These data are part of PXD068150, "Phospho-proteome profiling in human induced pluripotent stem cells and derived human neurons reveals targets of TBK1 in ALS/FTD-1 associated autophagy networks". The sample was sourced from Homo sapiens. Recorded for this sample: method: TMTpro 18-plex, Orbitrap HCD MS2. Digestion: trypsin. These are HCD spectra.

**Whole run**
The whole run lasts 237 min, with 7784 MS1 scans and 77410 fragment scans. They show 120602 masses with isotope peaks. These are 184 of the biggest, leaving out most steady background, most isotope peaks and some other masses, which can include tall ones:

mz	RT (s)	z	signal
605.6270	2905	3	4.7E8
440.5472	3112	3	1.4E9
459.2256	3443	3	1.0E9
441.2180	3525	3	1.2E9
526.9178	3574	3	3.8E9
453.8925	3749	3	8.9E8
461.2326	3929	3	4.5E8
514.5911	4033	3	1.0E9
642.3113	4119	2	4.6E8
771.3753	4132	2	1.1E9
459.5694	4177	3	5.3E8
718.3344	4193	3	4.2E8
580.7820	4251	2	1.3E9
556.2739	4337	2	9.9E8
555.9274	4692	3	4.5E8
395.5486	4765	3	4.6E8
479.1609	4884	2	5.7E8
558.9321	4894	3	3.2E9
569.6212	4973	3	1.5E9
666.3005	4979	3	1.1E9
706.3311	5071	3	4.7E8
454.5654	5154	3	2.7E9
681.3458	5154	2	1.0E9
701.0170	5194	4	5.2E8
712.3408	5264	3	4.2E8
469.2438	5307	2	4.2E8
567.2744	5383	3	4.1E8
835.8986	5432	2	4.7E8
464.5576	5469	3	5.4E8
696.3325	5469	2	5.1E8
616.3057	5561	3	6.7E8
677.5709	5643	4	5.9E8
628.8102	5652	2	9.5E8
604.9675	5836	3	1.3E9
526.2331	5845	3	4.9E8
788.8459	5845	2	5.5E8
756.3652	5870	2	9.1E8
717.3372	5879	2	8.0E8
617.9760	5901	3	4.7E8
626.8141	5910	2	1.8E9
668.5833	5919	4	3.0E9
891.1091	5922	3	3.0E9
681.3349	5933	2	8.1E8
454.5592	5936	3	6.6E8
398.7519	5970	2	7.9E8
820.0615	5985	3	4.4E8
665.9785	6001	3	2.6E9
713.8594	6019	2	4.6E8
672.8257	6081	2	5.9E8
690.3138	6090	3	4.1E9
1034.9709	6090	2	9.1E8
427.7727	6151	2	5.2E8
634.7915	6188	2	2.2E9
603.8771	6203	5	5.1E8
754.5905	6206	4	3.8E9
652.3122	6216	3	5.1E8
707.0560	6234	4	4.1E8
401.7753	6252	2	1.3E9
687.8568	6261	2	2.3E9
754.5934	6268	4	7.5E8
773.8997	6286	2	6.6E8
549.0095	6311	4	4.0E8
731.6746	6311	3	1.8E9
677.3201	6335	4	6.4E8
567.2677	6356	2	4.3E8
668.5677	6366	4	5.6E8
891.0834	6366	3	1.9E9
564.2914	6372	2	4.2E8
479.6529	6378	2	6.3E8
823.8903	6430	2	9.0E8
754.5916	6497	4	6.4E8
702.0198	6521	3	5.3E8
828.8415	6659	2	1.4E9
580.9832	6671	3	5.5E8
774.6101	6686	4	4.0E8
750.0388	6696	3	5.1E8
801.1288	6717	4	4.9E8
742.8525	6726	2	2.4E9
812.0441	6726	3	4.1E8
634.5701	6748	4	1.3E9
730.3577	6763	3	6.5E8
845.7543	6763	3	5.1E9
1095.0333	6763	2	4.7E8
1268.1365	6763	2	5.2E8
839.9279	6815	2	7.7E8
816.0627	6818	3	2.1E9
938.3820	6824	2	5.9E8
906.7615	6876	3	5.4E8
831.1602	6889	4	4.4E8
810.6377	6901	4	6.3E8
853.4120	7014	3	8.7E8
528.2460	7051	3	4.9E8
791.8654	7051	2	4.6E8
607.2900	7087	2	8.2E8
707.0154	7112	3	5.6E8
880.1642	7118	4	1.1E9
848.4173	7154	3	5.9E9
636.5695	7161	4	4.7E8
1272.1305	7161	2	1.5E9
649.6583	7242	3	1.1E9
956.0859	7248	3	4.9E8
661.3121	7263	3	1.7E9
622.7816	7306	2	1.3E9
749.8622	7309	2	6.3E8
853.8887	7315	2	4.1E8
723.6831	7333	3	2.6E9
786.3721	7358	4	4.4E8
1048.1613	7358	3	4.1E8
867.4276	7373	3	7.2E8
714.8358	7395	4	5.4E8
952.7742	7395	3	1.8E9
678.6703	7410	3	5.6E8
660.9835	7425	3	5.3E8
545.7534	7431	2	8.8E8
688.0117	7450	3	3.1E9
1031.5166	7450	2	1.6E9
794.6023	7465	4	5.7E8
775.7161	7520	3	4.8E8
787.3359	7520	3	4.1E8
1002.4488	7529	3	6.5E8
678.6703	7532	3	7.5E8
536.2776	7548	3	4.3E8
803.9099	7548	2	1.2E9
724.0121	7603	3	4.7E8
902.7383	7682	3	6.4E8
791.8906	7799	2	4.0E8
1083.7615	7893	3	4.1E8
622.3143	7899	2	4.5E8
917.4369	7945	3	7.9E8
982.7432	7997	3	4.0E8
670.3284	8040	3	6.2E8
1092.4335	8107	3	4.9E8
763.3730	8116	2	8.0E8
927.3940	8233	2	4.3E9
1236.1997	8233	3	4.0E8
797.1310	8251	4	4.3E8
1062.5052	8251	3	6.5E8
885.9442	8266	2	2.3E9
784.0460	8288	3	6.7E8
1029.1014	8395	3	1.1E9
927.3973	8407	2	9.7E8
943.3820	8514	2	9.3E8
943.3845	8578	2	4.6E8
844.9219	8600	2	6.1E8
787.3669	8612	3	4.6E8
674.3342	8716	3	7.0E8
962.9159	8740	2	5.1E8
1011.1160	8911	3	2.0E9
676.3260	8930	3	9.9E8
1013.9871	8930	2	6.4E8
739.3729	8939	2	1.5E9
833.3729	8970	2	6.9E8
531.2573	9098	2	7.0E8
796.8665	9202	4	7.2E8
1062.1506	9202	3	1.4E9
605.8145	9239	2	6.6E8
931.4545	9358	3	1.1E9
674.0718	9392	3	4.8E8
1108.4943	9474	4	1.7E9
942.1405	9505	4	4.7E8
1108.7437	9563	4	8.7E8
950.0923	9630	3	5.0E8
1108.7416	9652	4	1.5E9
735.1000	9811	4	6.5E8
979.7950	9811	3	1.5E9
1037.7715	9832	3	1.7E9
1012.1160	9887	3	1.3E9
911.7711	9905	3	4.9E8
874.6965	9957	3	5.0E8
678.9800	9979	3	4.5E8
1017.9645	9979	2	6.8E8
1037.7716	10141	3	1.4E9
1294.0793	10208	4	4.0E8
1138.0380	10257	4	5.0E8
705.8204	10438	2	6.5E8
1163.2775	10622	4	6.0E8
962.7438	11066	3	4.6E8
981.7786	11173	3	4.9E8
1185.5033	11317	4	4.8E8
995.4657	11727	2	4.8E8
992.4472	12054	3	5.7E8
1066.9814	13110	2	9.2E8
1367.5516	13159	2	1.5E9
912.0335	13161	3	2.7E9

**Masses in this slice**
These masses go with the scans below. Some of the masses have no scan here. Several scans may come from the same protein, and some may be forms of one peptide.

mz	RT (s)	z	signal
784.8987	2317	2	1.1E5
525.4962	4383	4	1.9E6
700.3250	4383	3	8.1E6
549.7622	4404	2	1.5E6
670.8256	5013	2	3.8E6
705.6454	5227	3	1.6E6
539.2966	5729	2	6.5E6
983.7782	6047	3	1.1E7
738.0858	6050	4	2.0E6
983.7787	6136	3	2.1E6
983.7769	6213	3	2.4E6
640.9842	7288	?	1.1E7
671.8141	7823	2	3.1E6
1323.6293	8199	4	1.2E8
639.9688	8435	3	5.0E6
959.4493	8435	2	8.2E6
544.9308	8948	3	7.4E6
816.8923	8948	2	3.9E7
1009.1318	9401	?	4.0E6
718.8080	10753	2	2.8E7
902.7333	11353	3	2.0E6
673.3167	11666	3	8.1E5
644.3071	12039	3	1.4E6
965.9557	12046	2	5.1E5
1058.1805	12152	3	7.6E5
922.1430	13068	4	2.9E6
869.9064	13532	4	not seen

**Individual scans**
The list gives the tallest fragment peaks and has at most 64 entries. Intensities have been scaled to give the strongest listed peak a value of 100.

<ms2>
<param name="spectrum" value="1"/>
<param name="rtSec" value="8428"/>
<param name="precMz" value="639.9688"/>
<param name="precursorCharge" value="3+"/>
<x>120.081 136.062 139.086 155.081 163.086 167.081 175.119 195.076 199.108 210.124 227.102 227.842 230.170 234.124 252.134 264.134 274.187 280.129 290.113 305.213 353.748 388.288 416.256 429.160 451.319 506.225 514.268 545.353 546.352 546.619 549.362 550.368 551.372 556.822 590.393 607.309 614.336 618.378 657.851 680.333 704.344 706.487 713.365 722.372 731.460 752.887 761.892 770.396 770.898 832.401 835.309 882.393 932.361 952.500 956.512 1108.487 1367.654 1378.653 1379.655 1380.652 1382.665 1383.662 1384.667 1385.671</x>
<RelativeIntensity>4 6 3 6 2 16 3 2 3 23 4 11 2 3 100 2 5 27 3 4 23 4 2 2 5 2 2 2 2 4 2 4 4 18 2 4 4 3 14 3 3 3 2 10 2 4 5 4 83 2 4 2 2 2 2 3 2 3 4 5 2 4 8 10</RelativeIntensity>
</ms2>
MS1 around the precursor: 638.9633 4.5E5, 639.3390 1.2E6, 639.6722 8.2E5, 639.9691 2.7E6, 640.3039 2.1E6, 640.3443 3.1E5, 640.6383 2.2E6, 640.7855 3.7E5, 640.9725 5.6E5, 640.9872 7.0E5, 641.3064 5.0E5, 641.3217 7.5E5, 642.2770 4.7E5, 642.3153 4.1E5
Suggested sequence: [+42.0106]-AS[+79.9663]PPESDGFSDVRK[+304.2071] (99%)
Peak identities:
- imm F, 120.081
- internal PE-CO, 199.108
- internal PE, 227.102
- b3-H3PO4, 280.129
- tag ion, 305.213
- y3^2+, 353.748
- internal PESD, 429.160
- y1, 451.319
- b5-H3PO4, 506.225
- y11^3+, 514.268
- y12^3+, 546.619
- y7^2+, 556.822
- y2-NH3, 590.393
- parent-H3PO4^3+, 607.309
- y8^2+, 614.336
- y9^2+, 657.851
- y3, 706.487
- y10-H2O^2+, 713.365
- y10^2+, 722.372
- y11-H2O^2+, 761.892
- y11^2+, 770.898

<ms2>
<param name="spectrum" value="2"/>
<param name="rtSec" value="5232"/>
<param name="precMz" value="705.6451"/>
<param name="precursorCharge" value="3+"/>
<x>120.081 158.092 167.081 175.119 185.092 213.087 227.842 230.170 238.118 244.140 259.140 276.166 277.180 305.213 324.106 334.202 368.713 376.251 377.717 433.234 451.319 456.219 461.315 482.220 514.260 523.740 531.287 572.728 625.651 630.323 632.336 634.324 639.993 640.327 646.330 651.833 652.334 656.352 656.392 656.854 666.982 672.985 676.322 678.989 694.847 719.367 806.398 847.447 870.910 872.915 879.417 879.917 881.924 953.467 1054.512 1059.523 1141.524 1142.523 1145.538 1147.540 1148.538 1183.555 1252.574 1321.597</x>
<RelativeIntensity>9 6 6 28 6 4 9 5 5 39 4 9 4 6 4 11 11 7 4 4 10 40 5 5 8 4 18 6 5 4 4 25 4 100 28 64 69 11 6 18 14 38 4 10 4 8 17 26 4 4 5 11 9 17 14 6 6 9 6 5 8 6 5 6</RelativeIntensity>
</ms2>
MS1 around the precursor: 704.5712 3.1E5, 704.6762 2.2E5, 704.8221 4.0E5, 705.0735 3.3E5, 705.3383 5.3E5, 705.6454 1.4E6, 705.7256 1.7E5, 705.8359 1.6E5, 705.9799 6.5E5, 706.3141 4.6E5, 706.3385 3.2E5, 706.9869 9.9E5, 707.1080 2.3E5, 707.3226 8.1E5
Suggested sequence: [+304.2071]-RHS[+79.9663]S[+79.9663]ETFSSTPSATR (99%)
Peak identities:
- imm F, 120.081
- y1-NH3, 158.092
- y1, 175.119
- y2-NH3, 259.140
- y2, 276.166
- tag ion, 305.213
- b3-H3PO4^2+, 334.202
- b1, 461.315
- b5-H3PO4^2+, 482.220
- y5-NH3, 514.260
- y5, 531.287
- b6-H2O^2+, 572.728
- y6, 632.336
- parent-H3PO4^3+, 672.985
- y7, 719.367
- y8, 806.398
- y9, 953.467
- y10, 1054.512
- y11, 1183.555
- y12-H3PO4, 1252.574

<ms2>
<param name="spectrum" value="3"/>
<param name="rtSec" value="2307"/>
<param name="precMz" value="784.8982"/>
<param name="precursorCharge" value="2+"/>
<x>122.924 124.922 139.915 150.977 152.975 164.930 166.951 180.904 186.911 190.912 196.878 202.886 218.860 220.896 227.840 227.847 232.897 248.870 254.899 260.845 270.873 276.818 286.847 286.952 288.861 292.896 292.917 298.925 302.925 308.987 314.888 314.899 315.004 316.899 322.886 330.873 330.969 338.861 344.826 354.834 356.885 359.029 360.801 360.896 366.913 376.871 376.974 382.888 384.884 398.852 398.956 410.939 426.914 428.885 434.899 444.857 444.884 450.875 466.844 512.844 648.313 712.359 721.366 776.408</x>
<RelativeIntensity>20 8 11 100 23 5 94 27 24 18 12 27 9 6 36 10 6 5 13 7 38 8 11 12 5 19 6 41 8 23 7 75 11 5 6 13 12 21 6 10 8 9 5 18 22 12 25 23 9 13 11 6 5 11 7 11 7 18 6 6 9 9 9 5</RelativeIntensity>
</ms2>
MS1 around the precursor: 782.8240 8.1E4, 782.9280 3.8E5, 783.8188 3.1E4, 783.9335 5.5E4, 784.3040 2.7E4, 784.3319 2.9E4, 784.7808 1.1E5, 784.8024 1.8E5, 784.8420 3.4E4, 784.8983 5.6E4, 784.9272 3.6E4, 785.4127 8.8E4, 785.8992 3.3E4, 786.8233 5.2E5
Suggested sequence: unidentified

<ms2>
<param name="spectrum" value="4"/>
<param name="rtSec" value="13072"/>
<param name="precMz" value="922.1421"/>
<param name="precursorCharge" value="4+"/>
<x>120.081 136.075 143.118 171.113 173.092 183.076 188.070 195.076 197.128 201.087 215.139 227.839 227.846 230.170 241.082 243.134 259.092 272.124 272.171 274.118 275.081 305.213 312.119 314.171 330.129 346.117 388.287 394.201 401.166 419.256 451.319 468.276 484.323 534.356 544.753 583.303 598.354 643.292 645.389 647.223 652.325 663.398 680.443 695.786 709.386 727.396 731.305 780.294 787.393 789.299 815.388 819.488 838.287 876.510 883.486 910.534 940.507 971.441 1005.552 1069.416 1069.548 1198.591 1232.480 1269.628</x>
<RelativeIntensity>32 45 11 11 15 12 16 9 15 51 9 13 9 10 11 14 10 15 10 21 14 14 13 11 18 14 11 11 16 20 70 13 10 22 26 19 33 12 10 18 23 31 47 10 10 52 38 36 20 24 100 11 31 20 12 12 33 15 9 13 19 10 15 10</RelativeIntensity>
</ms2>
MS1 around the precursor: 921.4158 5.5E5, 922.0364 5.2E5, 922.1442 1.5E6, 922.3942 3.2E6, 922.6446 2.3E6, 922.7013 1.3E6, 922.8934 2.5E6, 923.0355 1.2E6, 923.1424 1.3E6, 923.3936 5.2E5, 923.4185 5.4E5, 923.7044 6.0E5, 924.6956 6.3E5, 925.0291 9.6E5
Suggested sequence: [+304.2071]-YDS[+79.9663]YSS[+79.9663]YC[+57.0215]NAVAEAEIEAEEGGVEM[+15.9949]K[+304.2071] (45%); alternatively [+304.2071]-YDS[+79.9663]YS[+79.9663]SYC[+57.0215]NAVAEAEIEAEEGGVEM[+15.9949]K[+304.2071] (45%)
The peaks do not settle the modification site.
Peak identities under the best match:
- imm Y, 136.075
- internal AEA, 272.124
- tag ion, 305.213
- internal EAE-H2O, 312.119
- internal AEI, 314.171
- internal EAE, 330.129
- internal C[+57.0215]NA, 346.117
- internal AEAE, 401.166
- y1, 451.319
- b1, 468.276
- y2-CH4SO, 534.356
- b2, 583.303
- y2, 598.354
- b3-H3PO4, 652.325
- y3-CH4SO, 663.398
- y3-H2O, 709.386
- y3, 727.396
- b4-H3PO4, 815.388
- y5-CH4SO, 819.488
- y6-CH4SO, 876.510
- y5, 883.486
- y6, 940.507
- y7-CH4SO, 1005.552
- b6-H3PO4, 1069.416
- y7, 1069.548
- y8, 1198.591
- b7-H3PO4, 1232.480
- y9, 1269.628

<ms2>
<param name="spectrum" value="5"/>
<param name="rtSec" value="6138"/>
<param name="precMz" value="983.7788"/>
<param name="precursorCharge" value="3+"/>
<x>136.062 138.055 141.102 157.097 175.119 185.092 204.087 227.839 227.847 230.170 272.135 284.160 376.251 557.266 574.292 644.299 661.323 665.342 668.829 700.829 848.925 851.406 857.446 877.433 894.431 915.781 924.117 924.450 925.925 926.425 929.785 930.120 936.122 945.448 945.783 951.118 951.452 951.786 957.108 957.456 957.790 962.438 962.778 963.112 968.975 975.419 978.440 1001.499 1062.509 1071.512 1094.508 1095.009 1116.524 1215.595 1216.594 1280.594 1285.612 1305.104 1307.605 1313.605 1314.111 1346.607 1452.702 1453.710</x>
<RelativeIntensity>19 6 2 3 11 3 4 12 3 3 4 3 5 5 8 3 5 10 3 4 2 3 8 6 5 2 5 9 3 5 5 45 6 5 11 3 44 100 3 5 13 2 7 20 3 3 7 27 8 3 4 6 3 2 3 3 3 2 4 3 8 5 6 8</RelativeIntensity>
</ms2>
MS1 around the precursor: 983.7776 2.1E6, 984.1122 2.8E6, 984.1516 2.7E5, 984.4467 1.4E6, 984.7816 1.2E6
Suggested sequence: [+304.2071]-ASSDGEGTM[+15.9949]SRPAS[+79.9663]VDGSPVSPSTNR (55%); alternatively [+304.2071]-ASSDGEGTM[+15.9949]S[+79.9663]RPASVDGSPVSPSTNR (20%); alternatively [+304.2071]-ASSDGEGT[+79.9663]M[+15.9949]SRPASVDGSPVSPSTNR (15%)
The peaks do not settle the modification site.
Peak identities under the best match:
- y1, 175.119
- y2-NH3, 272.135
- b1, 376.251
- y5-NH3, 557.266
- y5, 574.292
- y6-NH3, 644.299
- y6, 661.323
- b4, 665.342
- b6, 851.406
- y8, 857.446
- b16-H3PO4^2+, 925.925
- b16-H3PO4^2+ M+1, 926.425
- parent-H3PO4^3+, 951.118
- parent-CH4SO^3+, 962.438
- parent-CH4SO^3+ M+1, 962.778
- parent-CH4SO^3+ M+2, 963.112
- y10, 1001.499
- y11, 1116.524
- y12, 1215.595
- y12 M+1, 1216.594
- y15-H3PO4, 1452.702
- y15-H3PO4 M+1, 1453.710

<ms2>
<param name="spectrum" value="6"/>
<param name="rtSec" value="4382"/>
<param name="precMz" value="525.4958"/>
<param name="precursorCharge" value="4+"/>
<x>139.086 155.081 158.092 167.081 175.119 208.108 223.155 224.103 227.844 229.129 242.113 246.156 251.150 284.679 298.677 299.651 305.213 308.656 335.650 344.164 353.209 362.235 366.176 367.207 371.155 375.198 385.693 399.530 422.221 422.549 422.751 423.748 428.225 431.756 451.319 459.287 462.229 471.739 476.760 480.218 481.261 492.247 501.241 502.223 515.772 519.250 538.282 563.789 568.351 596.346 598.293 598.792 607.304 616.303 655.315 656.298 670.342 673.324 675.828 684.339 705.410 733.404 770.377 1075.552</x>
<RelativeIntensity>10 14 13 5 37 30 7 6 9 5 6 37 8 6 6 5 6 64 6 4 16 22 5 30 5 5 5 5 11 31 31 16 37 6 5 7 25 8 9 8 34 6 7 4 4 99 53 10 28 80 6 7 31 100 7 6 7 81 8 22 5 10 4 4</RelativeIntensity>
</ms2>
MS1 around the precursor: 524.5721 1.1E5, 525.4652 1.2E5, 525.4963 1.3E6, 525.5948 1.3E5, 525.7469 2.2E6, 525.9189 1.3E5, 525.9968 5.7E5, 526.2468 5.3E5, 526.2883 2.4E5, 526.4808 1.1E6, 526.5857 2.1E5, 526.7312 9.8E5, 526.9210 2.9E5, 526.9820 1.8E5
Suggested sequence: [+304.2071]-GPHHLDNSS[+79.9663]PGPGSEAR (85%); alternatively [+304.2071]-GPHHLDNS[+79.9663]SPGPGSEAR (15%)
The peaks do not settle the modification site.
Peak identities under the best match:
- internal PG, 155.081
- y1-NH3, 158.092
- y1, 175.119
- internal HL-CO, 223.155
- internal PGS-H2O, 224.103
- y2-NH3, 229.129
- internal PGS, 242.113
- y2, 246.156
- internal HL, 251.150
- b3^2+, 298.677
- y6-H2O^2+, 299.651
- tag ion, 305.213
- y6^2+, 308.656
- b1, 362.235
- internal HLD, 366.176
- b4^2+, 367.207
- internal PGSE, 371.155
- y3, 375.198
- y8^2+, 385.693
- b5^2+, 423.748
- b2, 459.287
- y4, 462.229
- internal HLDN, 480.218
- b6^2+, 481.261
- y5-H2O, 501.241
- y5-NH3, 502.223
- y5, 519.250
- b7^2+, 538.282
- a3, 568.351
- b3, 596.346
- y6-H2O, 598.293
- y6, 616.303
- y7-H2O, 655.315
- y7-NH3, 656.298
- y7, 673.324
- a4, 705.410
- b4, 733.404
- y8, 770.377
- b7, 1075.552

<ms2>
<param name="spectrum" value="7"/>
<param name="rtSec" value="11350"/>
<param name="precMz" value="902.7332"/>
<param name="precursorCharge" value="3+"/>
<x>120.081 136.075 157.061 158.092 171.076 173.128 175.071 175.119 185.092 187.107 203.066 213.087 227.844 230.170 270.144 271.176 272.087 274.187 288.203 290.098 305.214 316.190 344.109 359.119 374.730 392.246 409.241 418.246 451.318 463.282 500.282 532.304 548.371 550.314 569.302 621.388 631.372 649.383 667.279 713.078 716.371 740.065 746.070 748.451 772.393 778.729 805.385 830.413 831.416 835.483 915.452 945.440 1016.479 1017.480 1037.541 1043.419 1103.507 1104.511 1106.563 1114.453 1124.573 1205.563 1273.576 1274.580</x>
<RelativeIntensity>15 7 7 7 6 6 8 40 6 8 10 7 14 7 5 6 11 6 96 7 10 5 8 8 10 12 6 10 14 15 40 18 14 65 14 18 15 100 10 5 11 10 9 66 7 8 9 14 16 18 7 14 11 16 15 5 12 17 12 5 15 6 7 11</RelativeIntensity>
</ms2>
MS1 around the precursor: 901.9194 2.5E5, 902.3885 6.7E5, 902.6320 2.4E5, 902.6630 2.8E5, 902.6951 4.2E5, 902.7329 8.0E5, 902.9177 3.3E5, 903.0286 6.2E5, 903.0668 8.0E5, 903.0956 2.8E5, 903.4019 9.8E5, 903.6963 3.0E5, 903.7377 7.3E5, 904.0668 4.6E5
Suggested sequence: [+304.2071]-SASVVSSDSIS[+79.9663]TSADNFS[+79.9663]PDLR (55%); alternatively [+304.2071]-SASVVSSDSIST[+79.9663]SADNFS[+79.9663]PDLR (35%); alternatively [+304.2071]-SASVVSSDSISTS[+79.9663]ADNFS[+79.9663]PDLR (5%)
The peaks do not settle the modification site.
Peak identities under the best match:
- imm F, 120.081
- internal SS-H2O, 157.061
- y1-NH3, 158.092
- internal SS, 175.071
- y1, 175.119
- internal PD-CO, 185.092
- internal SV, 187.107
- internal SD, 203.066
- internal PD, 213.087
- y2-NH3, 271.176
- internal SSD-H2O, 272.087
- y2, 288.203
- internal SSD, 290.098
- tag ion, 305.214
- b1, 392.246
- b2, 463.282
- y4, 500.282
- b3-H2O, 532.304
- b3, 550.314
- y5-H3PO4, 569.302
- a4, 621.388
- b4-H2O, 631.372
- b4, 649.383
- y5, 667.279
- y6-H3PO4, 716.371
- b5, 748.451
- y7-H3PO4, 830.413
- b6, 835.483
- y8-H3PO4, 945.440
- y9-H3PO4, 1016.479
- b8, 1037.541
- y8, 1043.419
- y10-H3PO4, 1103.507
- b9-H2O, 1106.563
- y9, 1114.453
- b9, 1124.573

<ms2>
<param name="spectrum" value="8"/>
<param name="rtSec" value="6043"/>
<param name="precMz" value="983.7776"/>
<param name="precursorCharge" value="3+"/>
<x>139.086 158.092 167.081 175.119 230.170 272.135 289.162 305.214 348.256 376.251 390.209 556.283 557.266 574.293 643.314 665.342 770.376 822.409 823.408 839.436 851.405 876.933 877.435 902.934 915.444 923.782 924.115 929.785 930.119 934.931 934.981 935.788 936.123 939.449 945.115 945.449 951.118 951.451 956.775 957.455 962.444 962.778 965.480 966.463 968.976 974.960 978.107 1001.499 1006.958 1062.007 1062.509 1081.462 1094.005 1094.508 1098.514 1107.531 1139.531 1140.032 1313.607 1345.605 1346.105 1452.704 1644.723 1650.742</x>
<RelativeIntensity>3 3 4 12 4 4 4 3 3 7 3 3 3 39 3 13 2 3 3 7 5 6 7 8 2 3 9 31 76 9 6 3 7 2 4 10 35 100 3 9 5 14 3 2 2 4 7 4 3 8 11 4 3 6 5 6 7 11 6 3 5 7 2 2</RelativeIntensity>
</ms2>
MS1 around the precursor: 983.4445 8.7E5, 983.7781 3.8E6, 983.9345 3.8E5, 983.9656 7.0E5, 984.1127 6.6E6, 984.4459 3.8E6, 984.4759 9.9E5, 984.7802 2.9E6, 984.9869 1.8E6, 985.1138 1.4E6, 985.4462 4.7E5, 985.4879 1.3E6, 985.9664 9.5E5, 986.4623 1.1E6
Suggested sequence: [+304.2071]-ASSDGEGTM[+15.9949]SRPASVDGSPVS[+79.9663]PSTNR (90%)
Peak identities:
- y1-NH3, 158.092
- y1, 175.119
- y2-NH3, 272.135
- y2, 289.162
- tag ion, 305.214
- a1, 348.256
- b1, 376.251
- y3, 390.209
- y5-H2O, 556.283
- y5-NH3, 557.266
- y5, 574.293
- y6-H3PO4, 643.314
- b4, 665.342
- a6, 823.408
- y8-H3PO4, 839.436
- b6, 851.405
- b16^2+, 934.931
- parent-H3PO4^3+, 951.118
- parent-H3PO4^3+ M+1, 951.451
- parent-CH4SO^3+, 962.444
- parent-CH4SO^3+ M+1, 962.778
- parent-NH3^3+, 978.107
- b18^2+, 1006.958
- y10, 1081.462
- y22-H3PO4^2+, 1094.005
- y22-H3PO4^2+ M+1, 1094.508
- y11-H3PO4, 1098.514
- b21-H3PO4^2+, 1139.531
- b21-H3PO4^2+ M+1, 1140.032
- y15-H3PO4, 1452.704

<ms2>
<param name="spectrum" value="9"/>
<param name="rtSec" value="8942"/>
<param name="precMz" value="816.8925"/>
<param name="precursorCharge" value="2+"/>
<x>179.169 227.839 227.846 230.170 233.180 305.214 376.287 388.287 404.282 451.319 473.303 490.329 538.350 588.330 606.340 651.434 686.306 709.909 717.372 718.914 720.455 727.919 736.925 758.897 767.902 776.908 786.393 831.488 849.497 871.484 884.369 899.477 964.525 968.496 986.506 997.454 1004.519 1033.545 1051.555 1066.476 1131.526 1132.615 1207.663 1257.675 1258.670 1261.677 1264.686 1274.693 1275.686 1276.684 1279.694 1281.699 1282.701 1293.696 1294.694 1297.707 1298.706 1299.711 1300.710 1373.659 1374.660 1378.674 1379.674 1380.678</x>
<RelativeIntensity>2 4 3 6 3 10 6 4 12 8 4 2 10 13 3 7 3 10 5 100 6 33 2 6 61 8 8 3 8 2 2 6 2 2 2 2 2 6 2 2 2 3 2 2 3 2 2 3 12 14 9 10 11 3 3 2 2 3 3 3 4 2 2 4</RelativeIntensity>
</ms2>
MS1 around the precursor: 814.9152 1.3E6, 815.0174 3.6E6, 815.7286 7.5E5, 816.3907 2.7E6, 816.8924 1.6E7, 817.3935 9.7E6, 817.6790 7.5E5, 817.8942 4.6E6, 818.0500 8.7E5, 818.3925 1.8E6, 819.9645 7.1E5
Suggested sequence: [+304.2071]-VS[+79.9663]DES[+79.9663]LSK[+304.2071] (99%)
Peak identities:
- tag ion, 305.214
- a1, 376.287
- b1, 404.282
- y1, 451.319
- b2-H3PO4, 473.303
- y2, 538.350
- b3-H3PO4, 588.330
- y3, 651.434
- b3, 686.306
- b4-H3PO4, 717.372
- y4-H3PO4, 720.455
- parent-H3PO4^2+, 767.902
- y5-H3PO4, 849.497
- b5-H3PO4, 884.369
- y6-H3PO4, 964.525
- b6-H3PO4, 997.454
- y7-H3PO4, 1131.526

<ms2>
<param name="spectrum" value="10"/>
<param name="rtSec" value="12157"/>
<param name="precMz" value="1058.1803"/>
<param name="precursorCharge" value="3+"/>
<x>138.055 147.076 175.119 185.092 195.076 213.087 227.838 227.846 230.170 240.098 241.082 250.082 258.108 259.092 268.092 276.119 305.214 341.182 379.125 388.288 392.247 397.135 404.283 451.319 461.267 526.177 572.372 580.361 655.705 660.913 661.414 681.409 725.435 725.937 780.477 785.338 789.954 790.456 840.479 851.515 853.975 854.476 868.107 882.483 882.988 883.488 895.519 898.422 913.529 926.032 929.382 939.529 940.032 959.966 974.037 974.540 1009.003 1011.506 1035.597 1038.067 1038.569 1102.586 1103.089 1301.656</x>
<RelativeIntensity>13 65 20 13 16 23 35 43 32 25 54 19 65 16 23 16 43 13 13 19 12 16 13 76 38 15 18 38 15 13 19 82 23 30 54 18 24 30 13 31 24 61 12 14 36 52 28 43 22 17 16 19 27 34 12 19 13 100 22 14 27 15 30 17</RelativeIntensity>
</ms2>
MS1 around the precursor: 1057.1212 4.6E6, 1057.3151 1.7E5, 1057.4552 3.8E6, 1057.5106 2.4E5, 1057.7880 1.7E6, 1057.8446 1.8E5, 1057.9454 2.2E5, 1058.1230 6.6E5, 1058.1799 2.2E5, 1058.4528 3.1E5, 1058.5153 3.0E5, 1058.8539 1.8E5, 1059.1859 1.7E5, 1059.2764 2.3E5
Suggested sequence: [+304.2071]-SS[+79.9663]PELLPSGVTDENEVT[+79.9663]TAVTEK[+304.2071] as its M+1 isotope (50%); alternatively [+304.2071]-SS[+79.9663]PELLPSGVTDENEVTT[+79.9663]AVTEK[+304.2071] as its M+1 isotope (30%); alternatively [+304.2071]-SS[+79.9663]PELLPS[+79.9663]GVTDENEVTTAVTEK[+304.2071] as its M+1 isotope (15%)
The peaks do not settle the modification site.
Peak identities under the best match:
- tag ion, 305.214
- internal PSGV, 341.182
- b1, 392.247
- y1, 451.319
- b2-H3PO4, 461.267
- y2, 580.361
- y3, 681.409
- y4, 780.477
- b4, 785.338
- y5, 851.515
- b5, 898.422
- b6-H3PO4, 913.529
- b6, 1011.506
- y7-H3PO4, 1035.597

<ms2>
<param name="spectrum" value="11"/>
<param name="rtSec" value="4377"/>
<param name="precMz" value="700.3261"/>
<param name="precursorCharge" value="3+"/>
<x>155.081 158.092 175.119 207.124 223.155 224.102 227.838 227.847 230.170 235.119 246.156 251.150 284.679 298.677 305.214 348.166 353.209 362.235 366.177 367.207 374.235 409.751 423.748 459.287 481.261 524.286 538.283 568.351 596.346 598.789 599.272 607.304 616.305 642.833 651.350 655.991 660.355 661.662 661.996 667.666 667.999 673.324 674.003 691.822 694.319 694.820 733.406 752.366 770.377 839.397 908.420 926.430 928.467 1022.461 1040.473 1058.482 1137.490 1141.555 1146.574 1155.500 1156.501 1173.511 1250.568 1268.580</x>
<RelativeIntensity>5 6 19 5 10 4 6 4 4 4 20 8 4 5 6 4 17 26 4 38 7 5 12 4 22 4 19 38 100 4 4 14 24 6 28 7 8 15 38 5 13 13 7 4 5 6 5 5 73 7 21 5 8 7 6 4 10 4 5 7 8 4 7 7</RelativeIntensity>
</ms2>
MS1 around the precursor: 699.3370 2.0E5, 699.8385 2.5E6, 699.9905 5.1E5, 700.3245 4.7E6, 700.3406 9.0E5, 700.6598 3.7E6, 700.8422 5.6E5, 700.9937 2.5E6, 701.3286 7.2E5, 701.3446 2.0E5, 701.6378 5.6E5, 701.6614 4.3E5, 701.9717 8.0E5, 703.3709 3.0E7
Same neutral mass as scan 6, at another charge and at about the same time. The peaks in common include scan 6's b5^2+, b6^2+, b7^2+, y1, y2, y6, y7 and y8.
Suggested sequence: [+304.2071]-GPHHLDNSS[+79.9663]PGPGSEAR (95%)
Peak identities:
- internal PG, 155.081
- y1-NH3, 158.092
- y1, 175.119
- internal PH-CO, 207.124
- internal HL-CO, 223.155
- internal PH, 235.119
- y2, 246.156
- internal HL, 251.150
- b3^2+, 298.677
- tag ion, 305.214
- b1, 362.235
- internal HLD, 366.177
- b4^2+, 367.207
- b5^2+, 423.748
- b2, 459.287
- b6^2+, 481.261
- b7^2+, 538.283
- a3, 568.351
- b3, 596.346
- y6-NH3, 599.272
- y6, 616.305
- parent-H3PO4^3+, 667.666
- y7, 673.324
- parent-H2O^3+, 694.319
- b4, 733.406
- y8-H2O, 752.366
- y8, 770.377
- y9-H3PO4, 839.397
- y10-H3PO4, 926.430
- y11-H3PO4, 1040.473
- y12-H3PO4, 1155.500
- y12-H3PO4 M+1, 1156.501
- y13-H3PO4, 1268.580

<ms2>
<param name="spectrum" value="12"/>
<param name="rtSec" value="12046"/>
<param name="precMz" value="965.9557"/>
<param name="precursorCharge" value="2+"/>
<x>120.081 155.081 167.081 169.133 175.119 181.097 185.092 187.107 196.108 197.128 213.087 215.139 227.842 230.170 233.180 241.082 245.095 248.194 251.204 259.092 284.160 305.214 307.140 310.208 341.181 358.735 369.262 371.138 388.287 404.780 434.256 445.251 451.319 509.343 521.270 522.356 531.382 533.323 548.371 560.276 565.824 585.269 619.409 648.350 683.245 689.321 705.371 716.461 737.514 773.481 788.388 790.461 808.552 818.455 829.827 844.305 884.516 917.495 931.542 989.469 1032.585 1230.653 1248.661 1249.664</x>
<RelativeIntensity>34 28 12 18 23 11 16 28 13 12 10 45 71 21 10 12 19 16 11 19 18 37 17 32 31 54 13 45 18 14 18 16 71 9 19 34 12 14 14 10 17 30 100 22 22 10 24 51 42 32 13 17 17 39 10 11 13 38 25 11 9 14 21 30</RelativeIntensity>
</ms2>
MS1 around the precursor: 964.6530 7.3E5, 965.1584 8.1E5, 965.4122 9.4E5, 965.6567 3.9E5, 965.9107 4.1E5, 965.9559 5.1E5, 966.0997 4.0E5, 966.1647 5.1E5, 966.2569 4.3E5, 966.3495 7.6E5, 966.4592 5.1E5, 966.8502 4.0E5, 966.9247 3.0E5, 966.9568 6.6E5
Suggested sequence: [+304.2071]-EVDGLLTSEPM[+15.9949]GS[+79.9663]PV (98%)
Peak identities:
- y2-H2O, 197.128
- y2, 215.139
- y3-H3PO4, 284.160
- tag ion, 305.214
- y4-H3PO4, 341.181
- b1, 434.256
- b2, 533.323
- y6-H3PO4, 585.269
- b3, 648.350
- y6, 683.245
- b4, 705.371
- a5, 790.461
- b5, 818.455
- b6, 931.542
- b7, 1032.585
- b9-H2O, 1230.653
- b9, 1248.661
- b9 M+1, 1249.664

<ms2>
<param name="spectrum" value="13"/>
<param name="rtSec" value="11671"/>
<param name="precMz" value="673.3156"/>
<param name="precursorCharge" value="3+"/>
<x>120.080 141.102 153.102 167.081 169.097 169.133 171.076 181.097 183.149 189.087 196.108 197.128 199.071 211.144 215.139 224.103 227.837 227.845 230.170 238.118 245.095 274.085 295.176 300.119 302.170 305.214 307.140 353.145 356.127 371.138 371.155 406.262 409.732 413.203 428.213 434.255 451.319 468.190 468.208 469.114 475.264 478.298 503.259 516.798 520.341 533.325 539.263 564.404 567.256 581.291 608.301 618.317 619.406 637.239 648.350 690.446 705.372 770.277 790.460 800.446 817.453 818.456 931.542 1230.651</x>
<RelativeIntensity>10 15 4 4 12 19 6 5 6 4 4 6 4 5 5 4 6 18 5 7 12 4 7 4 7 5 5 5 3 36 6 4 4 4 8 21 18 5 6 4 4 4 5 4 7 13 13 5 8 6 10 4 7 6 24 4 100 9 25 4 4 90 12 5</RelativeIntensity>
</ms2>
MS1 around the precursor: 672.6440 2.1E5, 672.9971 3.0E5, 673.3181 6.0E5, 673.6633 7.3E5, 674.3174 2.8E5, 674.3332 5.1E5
Against scan 12, this peptide measures about 87.03 Da heavier. Recurring here: scan 12's b1, b2, b3, b4, b5 and b6. Moved by the same mass: that scan's y2 to 302.170 (y3 here), y6 to 770.277 (y7 here).
Suggested sequence: [+304.2071]-EVDGLLTSEPM[+15.9949]GS[+79.9663]PVS (90%); alternatively [+304.2071]-EVDGLLTS[+79.9663]EPM[+15.9949]GSPVS (5%)
The peaks do not settle the modification site.
Peak identities under the best match:
- internal PV-CO, 169.133
- internal TS-H2O, 171.076
- internal TS, 189.087
- internal PV, 197.128
- internal LT, 215.139
- internal PM[+15.9949], 245.095
- y3, 302.170
- tag ion, 305.214
- a1, 406.262
- y5-H3PO4, 428.213
- b1, 434.255
- internal PM[+15.9949]GS[+79.9663], 469.114
- b2, 533.325
- b3, 648.350
- b4, 705.372
- y7, 770.277
- a5, 790.460
- b5-H2O, 800.446
- b5, 818.456
- b6, 931.542
- b9-H2O, 1230.651

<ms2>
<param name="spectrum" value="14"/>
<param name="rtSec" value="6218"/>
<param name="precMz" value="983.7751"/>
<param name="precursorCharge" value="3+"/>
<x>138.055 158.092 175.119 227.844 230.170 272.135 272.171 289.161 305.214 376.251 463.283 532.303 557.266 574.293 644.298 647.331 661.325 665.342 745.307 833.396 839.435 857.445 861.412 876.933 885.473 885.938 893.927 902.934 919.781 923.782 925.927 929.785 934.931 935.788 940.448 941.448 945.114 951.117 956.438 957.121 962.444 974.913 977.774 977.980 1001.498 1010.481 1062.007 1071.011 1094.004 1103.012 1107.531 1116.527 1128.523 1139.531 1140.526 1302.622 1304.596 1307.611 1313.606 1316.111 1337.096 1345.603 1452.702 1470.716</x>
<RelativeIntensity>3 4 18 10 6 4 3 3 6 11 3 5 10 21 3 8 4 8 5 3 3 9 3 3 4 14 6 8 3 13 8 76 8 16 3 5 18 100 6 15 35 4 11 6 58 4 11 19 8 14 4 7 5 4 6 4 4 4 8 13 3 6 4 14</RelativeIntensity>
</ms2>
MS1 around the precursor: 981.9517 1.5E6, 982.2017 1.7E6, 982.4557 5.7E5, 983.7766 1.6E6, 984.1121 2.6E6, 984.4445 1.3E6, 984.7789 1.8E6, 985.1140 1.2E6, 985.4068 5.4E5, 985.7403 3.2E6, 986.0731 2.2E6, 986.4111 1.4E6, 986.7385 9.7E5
Same precursor as scan 8, but 3 min later. A modification may sit on another residue here, which would move the fragments between the two sites. Recurring here: scan 8's b1, y1, y2 and y5.
Suggested sequence: [+304.2071]-ASS[+79.9663]DGEGTM[+15.9949]SRPASVDGSPVSPSTNR (90%)
Peak identities:
- y1-NH3, 158.092
- y1, 175.119
- y2-NH3, 272.135
- y2, 289.161
- tag ion, 305.214
- b1, 376.251
- b2, 463.283
- b3-H3PO4, 532.303
- y5-NH3, 557.266
- y5, 574.293
- y6-NH3, 644.298
- b4-H3PO4, 647.331
- y6, 661.325
- b4, 745.307
- b6-H3PO4, 833.396
- y8-H2O, 839.435
- y8, 857.445
- b16-H3PO4^2+, 925.927
- parent-H3PO4^3+, 951.117
- parent-CH4SO^3+, 962.444
- b16^2+, 974.913
- parent-H2O^3+, 977.774
- y10, 1001.498
- y22-CH4SO^2+, 1071.011
- y22-H2O^2+, 1094.004
- y22^2+, 1103.012
- y11, 1116.527
- b21-H3PO4^2+, 1139.531
- y13, 1302.622
- y15-H2O, 1452.702
- y15, 1470.716

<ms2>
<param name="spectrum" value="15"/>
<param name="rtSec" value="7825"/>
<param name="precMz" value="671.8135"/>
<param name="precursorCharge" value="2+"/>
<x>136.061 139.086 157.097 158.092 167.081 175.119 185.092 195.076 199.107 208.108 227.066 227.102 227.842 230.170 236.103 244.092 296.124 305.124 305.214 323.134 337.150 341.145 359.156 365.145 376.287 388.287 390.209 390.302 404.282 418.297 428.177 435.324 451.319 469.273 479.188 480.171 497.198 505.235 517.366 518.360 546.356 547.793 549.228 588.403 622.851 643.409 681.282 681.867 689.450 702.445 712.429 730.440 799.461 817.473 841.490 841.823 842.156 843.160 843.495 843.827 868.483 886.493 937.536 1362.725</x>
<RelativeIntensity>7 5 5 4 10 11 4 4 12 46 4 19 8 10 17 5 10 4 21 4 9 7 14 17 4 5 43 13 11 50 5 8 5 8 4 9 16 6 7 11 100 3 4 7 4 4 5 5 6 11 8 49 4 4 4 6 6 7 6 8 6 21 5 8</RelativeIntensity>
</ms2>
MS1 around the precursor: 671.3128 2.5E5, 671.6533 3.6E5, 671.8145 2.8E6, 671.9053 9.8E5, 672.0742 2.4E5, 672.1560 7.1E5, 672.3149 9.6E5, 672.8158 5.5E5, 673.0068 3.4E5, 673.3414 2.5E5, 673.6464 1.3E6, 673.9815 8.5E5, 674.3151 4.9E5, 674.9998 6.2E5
Suggested sequence: [+304.2071]-LQPSSS[+79.9663]PEN (99%)
Peak identities:
- y2-H2O, 244.092
- tag ion, 305.214
- y3-H2O, 341.145
- y3, 359.156
- a1, 390.302
- b1, 418.297
- y4-H3PO4, 428.177
- a2, 518.360
- b2, 546.356
- b3, 643.409
- a4, 702.445
- b4-H2O, 712.429
- b4, 730.440
- b5-H2O, 799.461
- b5, 817.473
- b6-H3PO4, 886.493

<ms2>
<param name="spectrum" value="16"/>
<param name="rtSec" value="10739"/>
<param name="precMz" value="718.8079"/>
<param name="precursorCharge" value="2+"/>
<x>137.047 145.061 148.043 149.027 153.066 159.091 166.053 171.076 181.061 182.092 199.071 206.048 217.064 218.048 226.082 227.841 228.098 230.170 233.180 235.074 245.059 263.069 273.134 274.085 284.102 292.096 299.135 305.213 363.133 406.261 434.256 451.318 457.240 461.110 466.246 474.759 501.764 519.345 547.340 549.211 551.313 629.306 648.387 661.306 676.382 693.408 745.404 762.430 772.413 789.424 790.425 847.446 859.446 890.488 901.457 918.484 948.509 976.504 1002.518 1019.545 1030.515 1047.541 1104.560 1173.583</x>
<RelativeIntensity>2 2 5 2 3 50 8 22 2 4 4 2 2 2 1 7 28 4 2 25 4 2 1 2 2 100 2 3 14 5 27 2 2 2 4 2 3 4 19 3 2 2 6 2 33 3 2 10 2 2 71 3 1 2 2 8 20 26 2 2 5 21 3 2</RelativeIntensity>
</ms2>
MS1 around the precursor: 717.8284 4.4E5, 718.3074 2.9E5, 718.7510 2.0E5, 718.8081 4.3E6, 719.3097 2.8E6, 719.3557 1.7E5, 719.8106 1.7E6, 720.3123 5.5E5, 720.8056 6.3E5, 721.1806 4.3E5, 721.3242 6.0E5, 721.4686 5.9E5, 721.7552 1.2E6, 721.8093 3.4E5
Suggested sequence: [+304.2071]-ELENWAGS[+79.9663]M[+15.9949] (99%)
Peak identities:
- y1-H2O, 148.043
- imm W, 159.091
- y1, 166.053
- y2-H3PO4, 235.074
- y3-H3PO4, 292.096
- tag ion, 305.213
- y4-H3PO4, 363.133
- a1, 406.261
- b1, 434.256
- y4, 461.110
- a2, 519.345
- b2, 547.340
- y5-H3PO4, 549.211
- a3, 648.387
- b3, 676.382
- a4, 762.430
- b4-H2O, 772.413
- b4, 790.425
- a5, 948.509
- b5, 976.504
- a6, 1019.545
- b6-NH3, 1030.515
- b6, 1047.541
- b7, 1104.560
- b8-H3PO4, 1173.583

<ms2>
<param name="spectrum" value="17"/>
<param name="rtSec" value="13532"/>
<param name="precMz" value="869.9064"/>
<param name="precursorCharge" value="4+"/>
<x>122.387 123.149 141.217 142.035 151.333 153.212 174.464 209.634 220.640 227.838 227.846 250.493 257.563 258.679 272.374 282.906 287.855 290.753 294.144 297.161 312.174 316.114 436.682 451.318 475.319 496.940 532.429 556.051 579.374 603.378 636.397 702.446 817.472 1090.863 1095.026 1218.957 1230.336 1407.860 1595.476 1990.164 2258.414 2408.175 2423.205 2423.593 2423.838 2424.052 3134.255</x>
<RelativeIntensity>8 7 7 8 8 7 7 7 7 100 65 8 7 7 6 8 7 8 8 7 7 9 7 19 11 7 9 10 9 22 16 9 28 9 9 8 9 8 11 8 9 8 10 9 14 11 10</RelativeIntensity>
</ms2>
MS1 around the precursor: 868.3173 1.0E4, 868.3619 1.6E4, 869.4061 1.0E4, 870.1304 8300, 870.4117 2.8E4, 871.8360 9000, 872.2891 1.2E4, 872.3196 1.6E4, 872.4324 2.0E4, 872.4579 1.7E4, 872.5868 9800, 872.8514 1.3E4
Suggested sequence: no confident match

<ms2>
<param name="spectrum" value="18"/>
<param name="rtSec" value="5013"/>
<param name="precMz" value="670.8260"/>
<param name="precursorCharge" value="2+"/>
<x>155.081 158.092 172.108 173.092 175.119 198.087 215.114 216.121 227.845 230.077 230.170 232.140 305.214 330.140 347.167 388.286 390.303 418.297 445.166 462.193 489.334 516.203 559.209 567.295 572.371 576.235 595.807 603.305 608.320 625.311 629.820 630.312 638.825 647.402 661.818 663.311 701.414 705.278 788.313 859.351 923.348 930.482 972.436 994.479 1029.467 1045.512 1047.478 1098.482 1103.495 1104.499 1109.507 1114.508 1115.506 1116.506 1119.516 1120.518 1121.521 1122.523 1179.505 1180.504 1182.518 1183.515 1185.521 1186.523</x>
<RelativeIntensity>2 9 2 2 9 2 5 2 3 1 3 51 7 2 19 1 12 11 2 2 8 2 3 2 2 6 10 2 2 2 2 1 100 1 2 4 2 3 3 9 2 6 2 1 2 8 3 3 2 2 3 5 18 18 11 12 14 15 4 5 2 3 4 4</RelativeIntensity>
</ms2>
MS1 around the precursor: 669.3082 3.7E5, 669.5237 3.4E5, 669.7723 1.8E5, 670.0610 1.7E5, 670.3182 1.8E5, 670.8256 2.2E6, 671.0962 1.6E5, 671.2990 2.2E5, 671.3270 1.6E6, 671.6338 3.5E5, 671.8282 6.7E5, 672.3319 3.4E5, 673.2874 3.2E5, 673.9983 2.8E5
Suggested sequence: [+304.2071]-IAM[+15.9949]ENDDGR (99%)
Peak identities:
- y1-NH3, 158.092
- y1, 175.119
- y2-NH3, 215.114
- y2, 232.140
- tag ion, 305.214
- y3-NH3, 330.140
- y3, 347.167
- a1, 390.303
- b1, 418.297
- y4-NH3, 445.166
- y4, 462.193
- b2, 489.334
- y5-NH3, 559.209
- b3-CH4SO, 572.371
- y5, 576.235
- parent-CH4SO^2+, 638.825
- parent-H2O^2+, 661.818
- b4-CH4SO, 701.414
- y6, 705.278
- y7-CH4SO, 788.313
- y8-CH4SO, 859.351
- y8, 923.348
- b6-CH4SO, 930.482
- b6, 994.479
- b7-CH4SO, 1045.512
- b7, 1109.507

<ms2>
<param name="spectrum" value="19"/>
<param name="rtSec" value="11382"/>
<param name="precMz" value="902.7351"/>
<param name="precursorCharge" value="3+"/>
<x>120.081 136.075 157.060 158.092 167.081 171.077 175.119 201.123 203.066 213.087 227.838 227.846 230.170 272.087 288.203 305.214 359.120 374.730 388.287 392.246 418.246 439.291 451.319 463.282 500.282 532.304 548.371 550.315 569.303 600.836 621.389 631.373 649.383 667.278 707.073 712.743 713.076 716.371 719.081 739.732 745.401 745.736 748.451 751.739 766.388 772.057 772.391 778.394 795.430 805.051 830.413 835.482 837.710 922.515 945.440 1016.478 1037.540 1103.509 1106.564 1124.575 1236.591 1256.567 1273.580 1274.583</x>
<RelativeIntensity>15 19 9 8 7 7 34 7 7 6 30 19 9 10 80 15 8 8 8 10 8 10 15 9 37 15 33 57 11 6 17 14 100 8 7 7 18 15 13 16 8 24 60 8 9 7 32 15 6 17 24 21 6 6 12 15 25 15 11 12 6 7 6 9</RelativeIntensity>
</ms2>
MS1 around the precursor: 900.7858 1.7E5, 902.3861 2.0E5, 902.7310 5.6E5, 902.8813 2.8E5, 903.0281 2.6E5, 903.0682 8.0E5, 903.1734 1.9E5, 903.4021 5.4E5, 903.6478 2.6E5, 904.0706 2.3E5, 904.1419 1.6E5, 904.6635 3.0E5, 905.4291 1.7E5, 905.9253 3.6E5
Suggested sequence: [+304.2071]-SASVVSSDSIS[+79.9663]TSADNFS[+79.9663]PDLR (60%); alternatively [+304.2071]-SASVVSSDSIST[+79.9663]SADNFS[+79.9663]PDLR (35%)
The peaks do not settle the modification site.
Peak identities under the best match:
- imm F, 120.081
- y1-NH3, 158.092
- y1, 175.119
- internal SI, 201.123
- internal SD, 203.066
- internal PD, 213.087
- y2, 288.203
- tag ion, 305.214
- b1, 392.246
- b2, 463.282
- y4, 500.282
- b3-H2O, 532.304
- b3, 550.315
- y5-H3PO4, 569.303
- a4, 621.389
- b4-H2O, 631.373
- b4, 649.383
- y5, 667.278
- y6-H3PO4, 716.371
- b5, 748.451
- y7-H3PO4, 830.413
- b6, 835.482
- b7, 922.515
- y8-H3PO4, 945.440
- y9-H3PO4, 1016.478
- b8, 1037.540
- y10-H3PO4, 1103.509
- b9-H2O, 1106.564
- b9, 1124.575

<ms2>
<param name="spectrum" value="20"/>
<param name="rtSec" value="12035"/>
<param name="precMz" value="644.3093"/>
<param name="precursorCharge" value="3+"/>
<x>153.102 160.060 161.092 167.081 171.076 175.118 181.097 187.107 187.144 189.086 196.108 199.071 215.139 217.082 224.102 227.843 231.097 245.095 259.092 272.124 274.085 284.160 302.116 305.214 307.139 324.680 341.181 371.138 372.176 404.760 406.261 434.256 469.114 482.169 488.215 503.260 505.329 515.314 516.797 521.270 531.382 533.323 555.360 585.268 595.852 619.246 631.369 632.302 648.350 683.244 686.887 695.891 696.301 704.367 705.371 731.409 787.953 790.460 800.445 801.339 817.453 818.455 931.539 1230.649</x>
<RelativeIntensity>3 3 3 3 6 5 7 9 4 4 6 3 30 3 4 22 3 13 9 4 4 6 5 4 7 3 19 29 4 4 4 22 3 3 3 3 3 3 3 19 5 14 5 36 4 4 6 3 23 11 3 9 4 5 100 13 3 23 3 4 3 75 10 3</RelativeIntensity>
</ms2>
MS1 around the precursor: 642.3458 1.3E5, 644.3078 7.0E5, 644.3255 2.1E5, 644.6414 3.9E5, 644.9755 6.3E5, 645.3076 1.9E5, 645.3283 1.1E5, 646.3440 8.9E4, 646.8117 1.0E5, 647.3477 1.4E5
Same neutral mass as scan 12, in a different charge state and at about the same time. The peaks in common include scan 12's b1, b2, b3, b4, b5, b6, y2 and y6.
Suggested sequence: [+304.2071]-EVDGLLTSEPM[+15.9949]GS[+79.9663]PV (90%)
Peak identities:
- internal TS-CO, 161.092
- internal TS-H2O, 171.076
- internal TS, 189.086
- internal SE-H2O, 199.071
- y2, 215.139
- internal SE, 217.082
- internal PM[+15.9949], 245.095
- internal VDG, 272.124
- y3-H3PO4, 284.160
- internal PM[+15.9949]G, 302.116
- tag ion, 305.214
- y4-H3PO4, 341.181
- a1, 406.261
- b1, 434.256
- internal PM[+15.9949]GS[+79.9663], 469.114
- y5-H3PO4, 488.215
- a2, 505.329
- b2-H2O, 515.314
- b2, 533.323
- y6-H3PO4, 585.268
- y6-CH4SO, 619.246
- b3, 648.350
- y6, 683.244
- b4, 705.371
- a5, 790.460
- b5-H2O, 800.445
- y8-H3PO4, 801.339
- b5, 818.455
- b6, 931.539
- b9-H2O, 1230.649

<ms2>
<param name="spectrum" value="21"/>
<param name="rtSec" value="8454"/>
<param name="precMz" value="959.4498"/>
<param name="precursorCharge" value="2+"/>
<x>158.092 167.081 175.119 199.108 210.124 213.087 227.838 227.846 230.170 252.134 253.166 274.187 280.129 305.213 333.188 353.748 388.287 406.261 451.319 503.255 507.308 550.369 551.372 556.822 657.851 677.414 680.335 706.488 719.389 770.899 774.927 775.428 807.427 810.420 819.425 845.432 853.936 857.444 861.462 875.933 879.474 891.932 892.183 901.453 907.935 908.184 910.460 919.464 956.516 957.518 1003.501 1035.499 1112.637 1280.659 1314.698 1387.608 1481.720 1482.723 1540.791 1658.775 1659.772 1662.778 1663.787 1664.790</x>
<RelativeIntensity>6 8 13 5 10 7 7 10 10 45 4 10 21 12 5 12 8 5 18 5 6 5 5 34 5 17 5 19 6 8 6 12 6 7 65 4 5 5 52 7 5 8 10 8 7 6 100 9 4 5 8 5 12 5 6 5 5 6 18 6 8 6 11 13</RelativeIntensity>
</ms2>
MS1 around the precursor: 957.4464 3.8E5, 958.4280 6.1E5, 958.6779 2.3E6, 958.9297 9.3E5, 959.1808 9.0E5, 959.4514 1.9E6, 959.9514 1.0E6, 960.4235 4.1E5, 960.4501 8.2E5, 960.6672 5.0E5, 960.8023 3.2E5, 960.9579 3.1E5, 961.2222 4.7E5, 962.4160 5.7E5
Same neutral mass as scan 1, at another charge and at about the same time. Recurring here: that scan's y1, y3, y7^2+, y9^2+ and y11^2+.
Suggested sequence: [+42.0106]-AS[+79.9663]PPESDGFSDVRK[+304.2071] (99%)
Peak identities:
- b3-H3PO4, 280.129
- tag ion, 305.213
- y1, 451.319
- y7^2+, 556.822
- y9^2+, 657.851
- y3, 706.488
- y11^2+, 770.899
- y12-H2O^2+, 810.420
- y12^2+, 819.425
- y13-H3PO4^2+, 853.936
- parent-H3PO4^2+, 910.460
- y7, 1112.637
- y9, 1314.698
- y11, 1540.791

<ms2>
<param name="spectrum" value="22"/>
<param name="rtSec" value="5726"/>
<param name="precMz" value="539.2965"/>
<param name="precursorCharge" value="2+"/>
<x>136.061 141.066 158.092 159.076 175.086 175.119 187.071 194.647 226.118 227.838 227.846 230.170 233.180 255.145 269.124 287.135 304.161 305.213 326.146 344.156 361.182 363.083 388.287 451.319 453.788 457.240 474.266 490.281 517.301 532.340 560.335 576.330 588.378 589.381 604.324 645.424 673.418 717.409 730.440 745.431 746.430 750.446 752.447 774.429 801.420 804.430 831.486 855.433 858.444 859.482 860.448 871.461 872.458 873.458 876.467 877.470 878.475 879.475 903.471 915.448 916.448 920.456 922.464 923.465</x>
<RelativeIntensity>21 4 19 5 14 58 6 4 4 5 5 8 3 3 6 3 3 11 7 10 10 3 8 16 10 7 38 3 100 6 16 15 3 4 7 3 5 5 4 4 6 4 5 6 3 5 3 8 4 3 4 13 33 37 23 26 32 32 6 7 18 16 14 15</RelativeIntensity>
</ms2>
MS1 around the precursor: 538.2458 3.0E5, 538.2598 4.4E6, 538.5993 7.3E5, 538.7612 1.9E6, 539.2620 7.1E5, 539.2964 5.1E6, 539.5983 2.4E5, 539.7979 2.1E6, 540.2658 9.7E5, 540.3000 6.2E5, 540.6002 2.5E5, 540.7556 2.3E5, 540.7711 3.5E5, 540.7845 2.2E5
Suggested sequence: [+304.2071]-DPSLGER (95%)
Peak identities:
- y1-NH3, 158.092
- y1, 175.119
- y2-NH3, 287.135
- y2, 304.161
- tag ion, 305.213
- y3-NH3, 344.156
- y3, 361.182
- y4-NH3, 457.240
- y4, 474.266
- a3, 576.330
- b3, 604.324
- b4, 717.409
- a5, 746.430
- b5, 774.429
- b6, 903.471

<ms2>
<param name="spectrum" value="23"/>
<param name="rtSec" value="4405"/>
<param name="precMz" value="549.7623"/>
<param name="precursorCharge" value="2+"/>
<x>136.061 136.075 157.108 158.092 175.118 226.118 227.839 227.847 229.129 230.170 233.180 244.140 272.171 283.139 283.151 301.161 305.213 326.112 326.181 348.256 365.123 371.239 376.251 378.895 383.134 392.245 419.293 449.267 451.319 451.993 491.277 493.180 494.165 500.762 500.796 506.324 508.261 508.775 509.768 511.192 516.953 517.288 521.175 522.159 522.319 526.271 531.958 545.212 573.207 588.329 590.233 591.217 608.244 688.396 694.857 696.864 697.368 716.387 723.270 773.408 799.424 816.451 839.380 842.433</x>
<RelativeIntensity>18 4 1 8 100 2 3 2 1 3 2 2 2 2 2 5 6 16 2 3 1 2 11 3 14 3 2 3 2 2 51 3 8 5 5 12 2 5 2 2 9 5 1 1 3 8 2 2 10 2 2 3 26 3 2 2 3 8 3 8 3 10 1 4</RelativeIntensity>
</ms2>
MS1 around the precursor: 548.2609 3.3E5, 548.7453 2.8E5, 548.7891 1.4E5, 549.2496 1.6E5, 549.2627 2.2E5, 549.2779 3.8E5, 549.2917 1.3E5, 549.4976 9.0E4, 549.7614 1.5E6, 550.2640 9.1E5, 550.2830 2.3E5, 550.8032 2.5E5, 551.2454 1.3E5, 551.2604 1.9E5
Suggested sequence: [+304.2071]-ADPQGC[+47.9847]R (90%)
Peak identities:
- y1-H2O, 157.108
- y1-NH3, 158.092
- y1, 175.118
- internal PQ, 226.118
- internal PQG, 283.139
- tag ion, 305.213
- y2, 326.112
- a1, 348.256
- y3-H2O, 365.123
- b1, 376.251
- y3, 383.134
- b2, 491.277
- y4-H2O, 493.180
- y4-NH3, 494.165
- y4, 511.192
- b3, 588.329
- y5-NH3, 591.217
- y5, 608.244
- a4, 688.396
- b4, 716.387
- y6, 723.270
- b5, 773.408

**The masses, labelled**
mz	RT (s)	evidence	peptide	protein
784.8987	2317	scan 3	no label	-
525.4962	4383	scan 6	[+304.2071]-GPHHLDNSS[+79.9663]PGPGSEAR (site uncertain)	ATXN2L
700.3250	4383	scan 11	[+304.2071]-GPHHLDNSS[+79.9663]PGPGSEAR	ATXN2L
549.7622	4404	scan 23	[+304.2071]-ADPQGC[+47.9847]R	IRS1
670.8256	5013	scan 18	[+304.2071]-IAM[+15.9949]ENDDGR	ATXN2L
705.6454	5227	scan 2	[+304.2071]-RHS[+79.9663]S[+79.9663]ETFSSTPSATR	IRS1
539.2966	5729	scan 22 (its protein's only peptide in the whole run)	[+304.2071]-DPSLGER	EXPH5 (rests on one peptide)
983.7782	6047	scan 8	[+304.2071]-ASSDGEGTM[+15.9949]SRPASVDGSPVS[+79.9663]PSTNR	IRS1
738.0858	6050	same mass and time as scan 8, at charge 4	[+304.2071]-ASSDGEGTM[+15.9949]SRPASVDGSPVS[+79.9663]PSTNR	IRS1
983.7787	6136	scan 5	[+304.2071]-ASSDGEGTM[+15.9949]SRPAS[+79.9663]VDGSPVSPSTNR (site uncertain)	IRS1
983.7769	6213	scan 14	[+304.2071]-ASS[+79.9663]DGEGTM[+15.9949]SRPASVDGSPVSPSTNR	IRS1
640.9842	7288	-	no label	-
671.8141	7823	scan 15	[+304.2071]-LQPSSS[+79.9663]PEN	ATXN2L
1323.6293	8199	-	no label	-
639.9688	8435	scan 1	[+42.0106]-AS[+79.9663]PPESDGFSDVRK[+304.2071]	IRS1
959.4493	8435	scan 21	[+42.0106]-AS[+79.9663]PPESDGFSDVRK[+304.2071]	IRS1
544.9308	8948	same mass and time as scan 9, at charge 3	[+304.2071]-VS[+79.9663]DES[+79.9663]LSK[+304.2071]	SLC20A2
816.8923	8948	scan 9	[+304.2071]-VS[+79.9663]DES[+79.9663]LSK[+304.2071]	SLC20A2
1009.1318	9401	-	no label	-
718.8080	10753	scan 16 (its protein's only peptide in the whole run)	[+304.2071]-ELENWAGS[+79.9663]M[+15.9949]	CHMP4B (rests on one peptide)
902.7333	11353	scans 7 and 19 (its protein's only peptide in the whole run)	[+304.2071]-SASVVSSDSIS[+79.9663]TSADNFS[+79.9663]PDLR (site uncertain)	MTMR2 (rests on one peptide)
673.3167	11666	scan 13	[+304.2071]-EVDGLLTSEPM[+15.9949]GS[+79.9663]PVS (site uncertain)	ATXN2L
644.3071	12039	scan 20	[+304.2071]-EVDGLLTSEPM[+15.9949]GS[+79.9663]PV	ATXN2L
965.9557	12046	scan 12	[+304.2071]-EVDGLLTSEPM[+15.9949]GS[+79.9663]PV	ATXN2L
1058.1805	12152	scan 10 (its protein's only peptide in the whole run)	[+304.2071]-SS[+79.9663]PELLPSGVTDENEVT[+79.9663]TAVTEK[+304.2071] as its M+1 isotope (site uncertain)	EPS15 (rests on one peptide)
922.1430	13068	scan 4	[+304.2071]-YDS[+79.9663]YSS[+79.9663]YC[+57.0215]NAVAEAEIEAEEGGVEM[+15.9949]K[+304.2071] (site uncertain)	SLC20A2
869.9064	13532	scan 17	no label	-

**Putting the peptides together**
- Scans 1, 2, 5, 8, 14, 21 and 23: 4 peptides of Insulin receptor substrate 1 (IRS1, P35568). These scans cover residues 2-15, 328-353, 1090-1096 and 1098-1112 of its 1242 residues.
- Scans 4 and 9: 2 peptides of Sodium-dependent phosphate transporter 2 (SLC20A2, Q08357). These scans cover residues 255-262 and 430-455 of its 652 residues.
- Scans 6, 11, 12, 13, 15, 18 and 20: 5 peptides of Ataxin-2-like protein (ATXN2L, Q8WWM7). These scans cover residues 313-321, 383-399, 554-562 and 582-597 of its 1075 residues.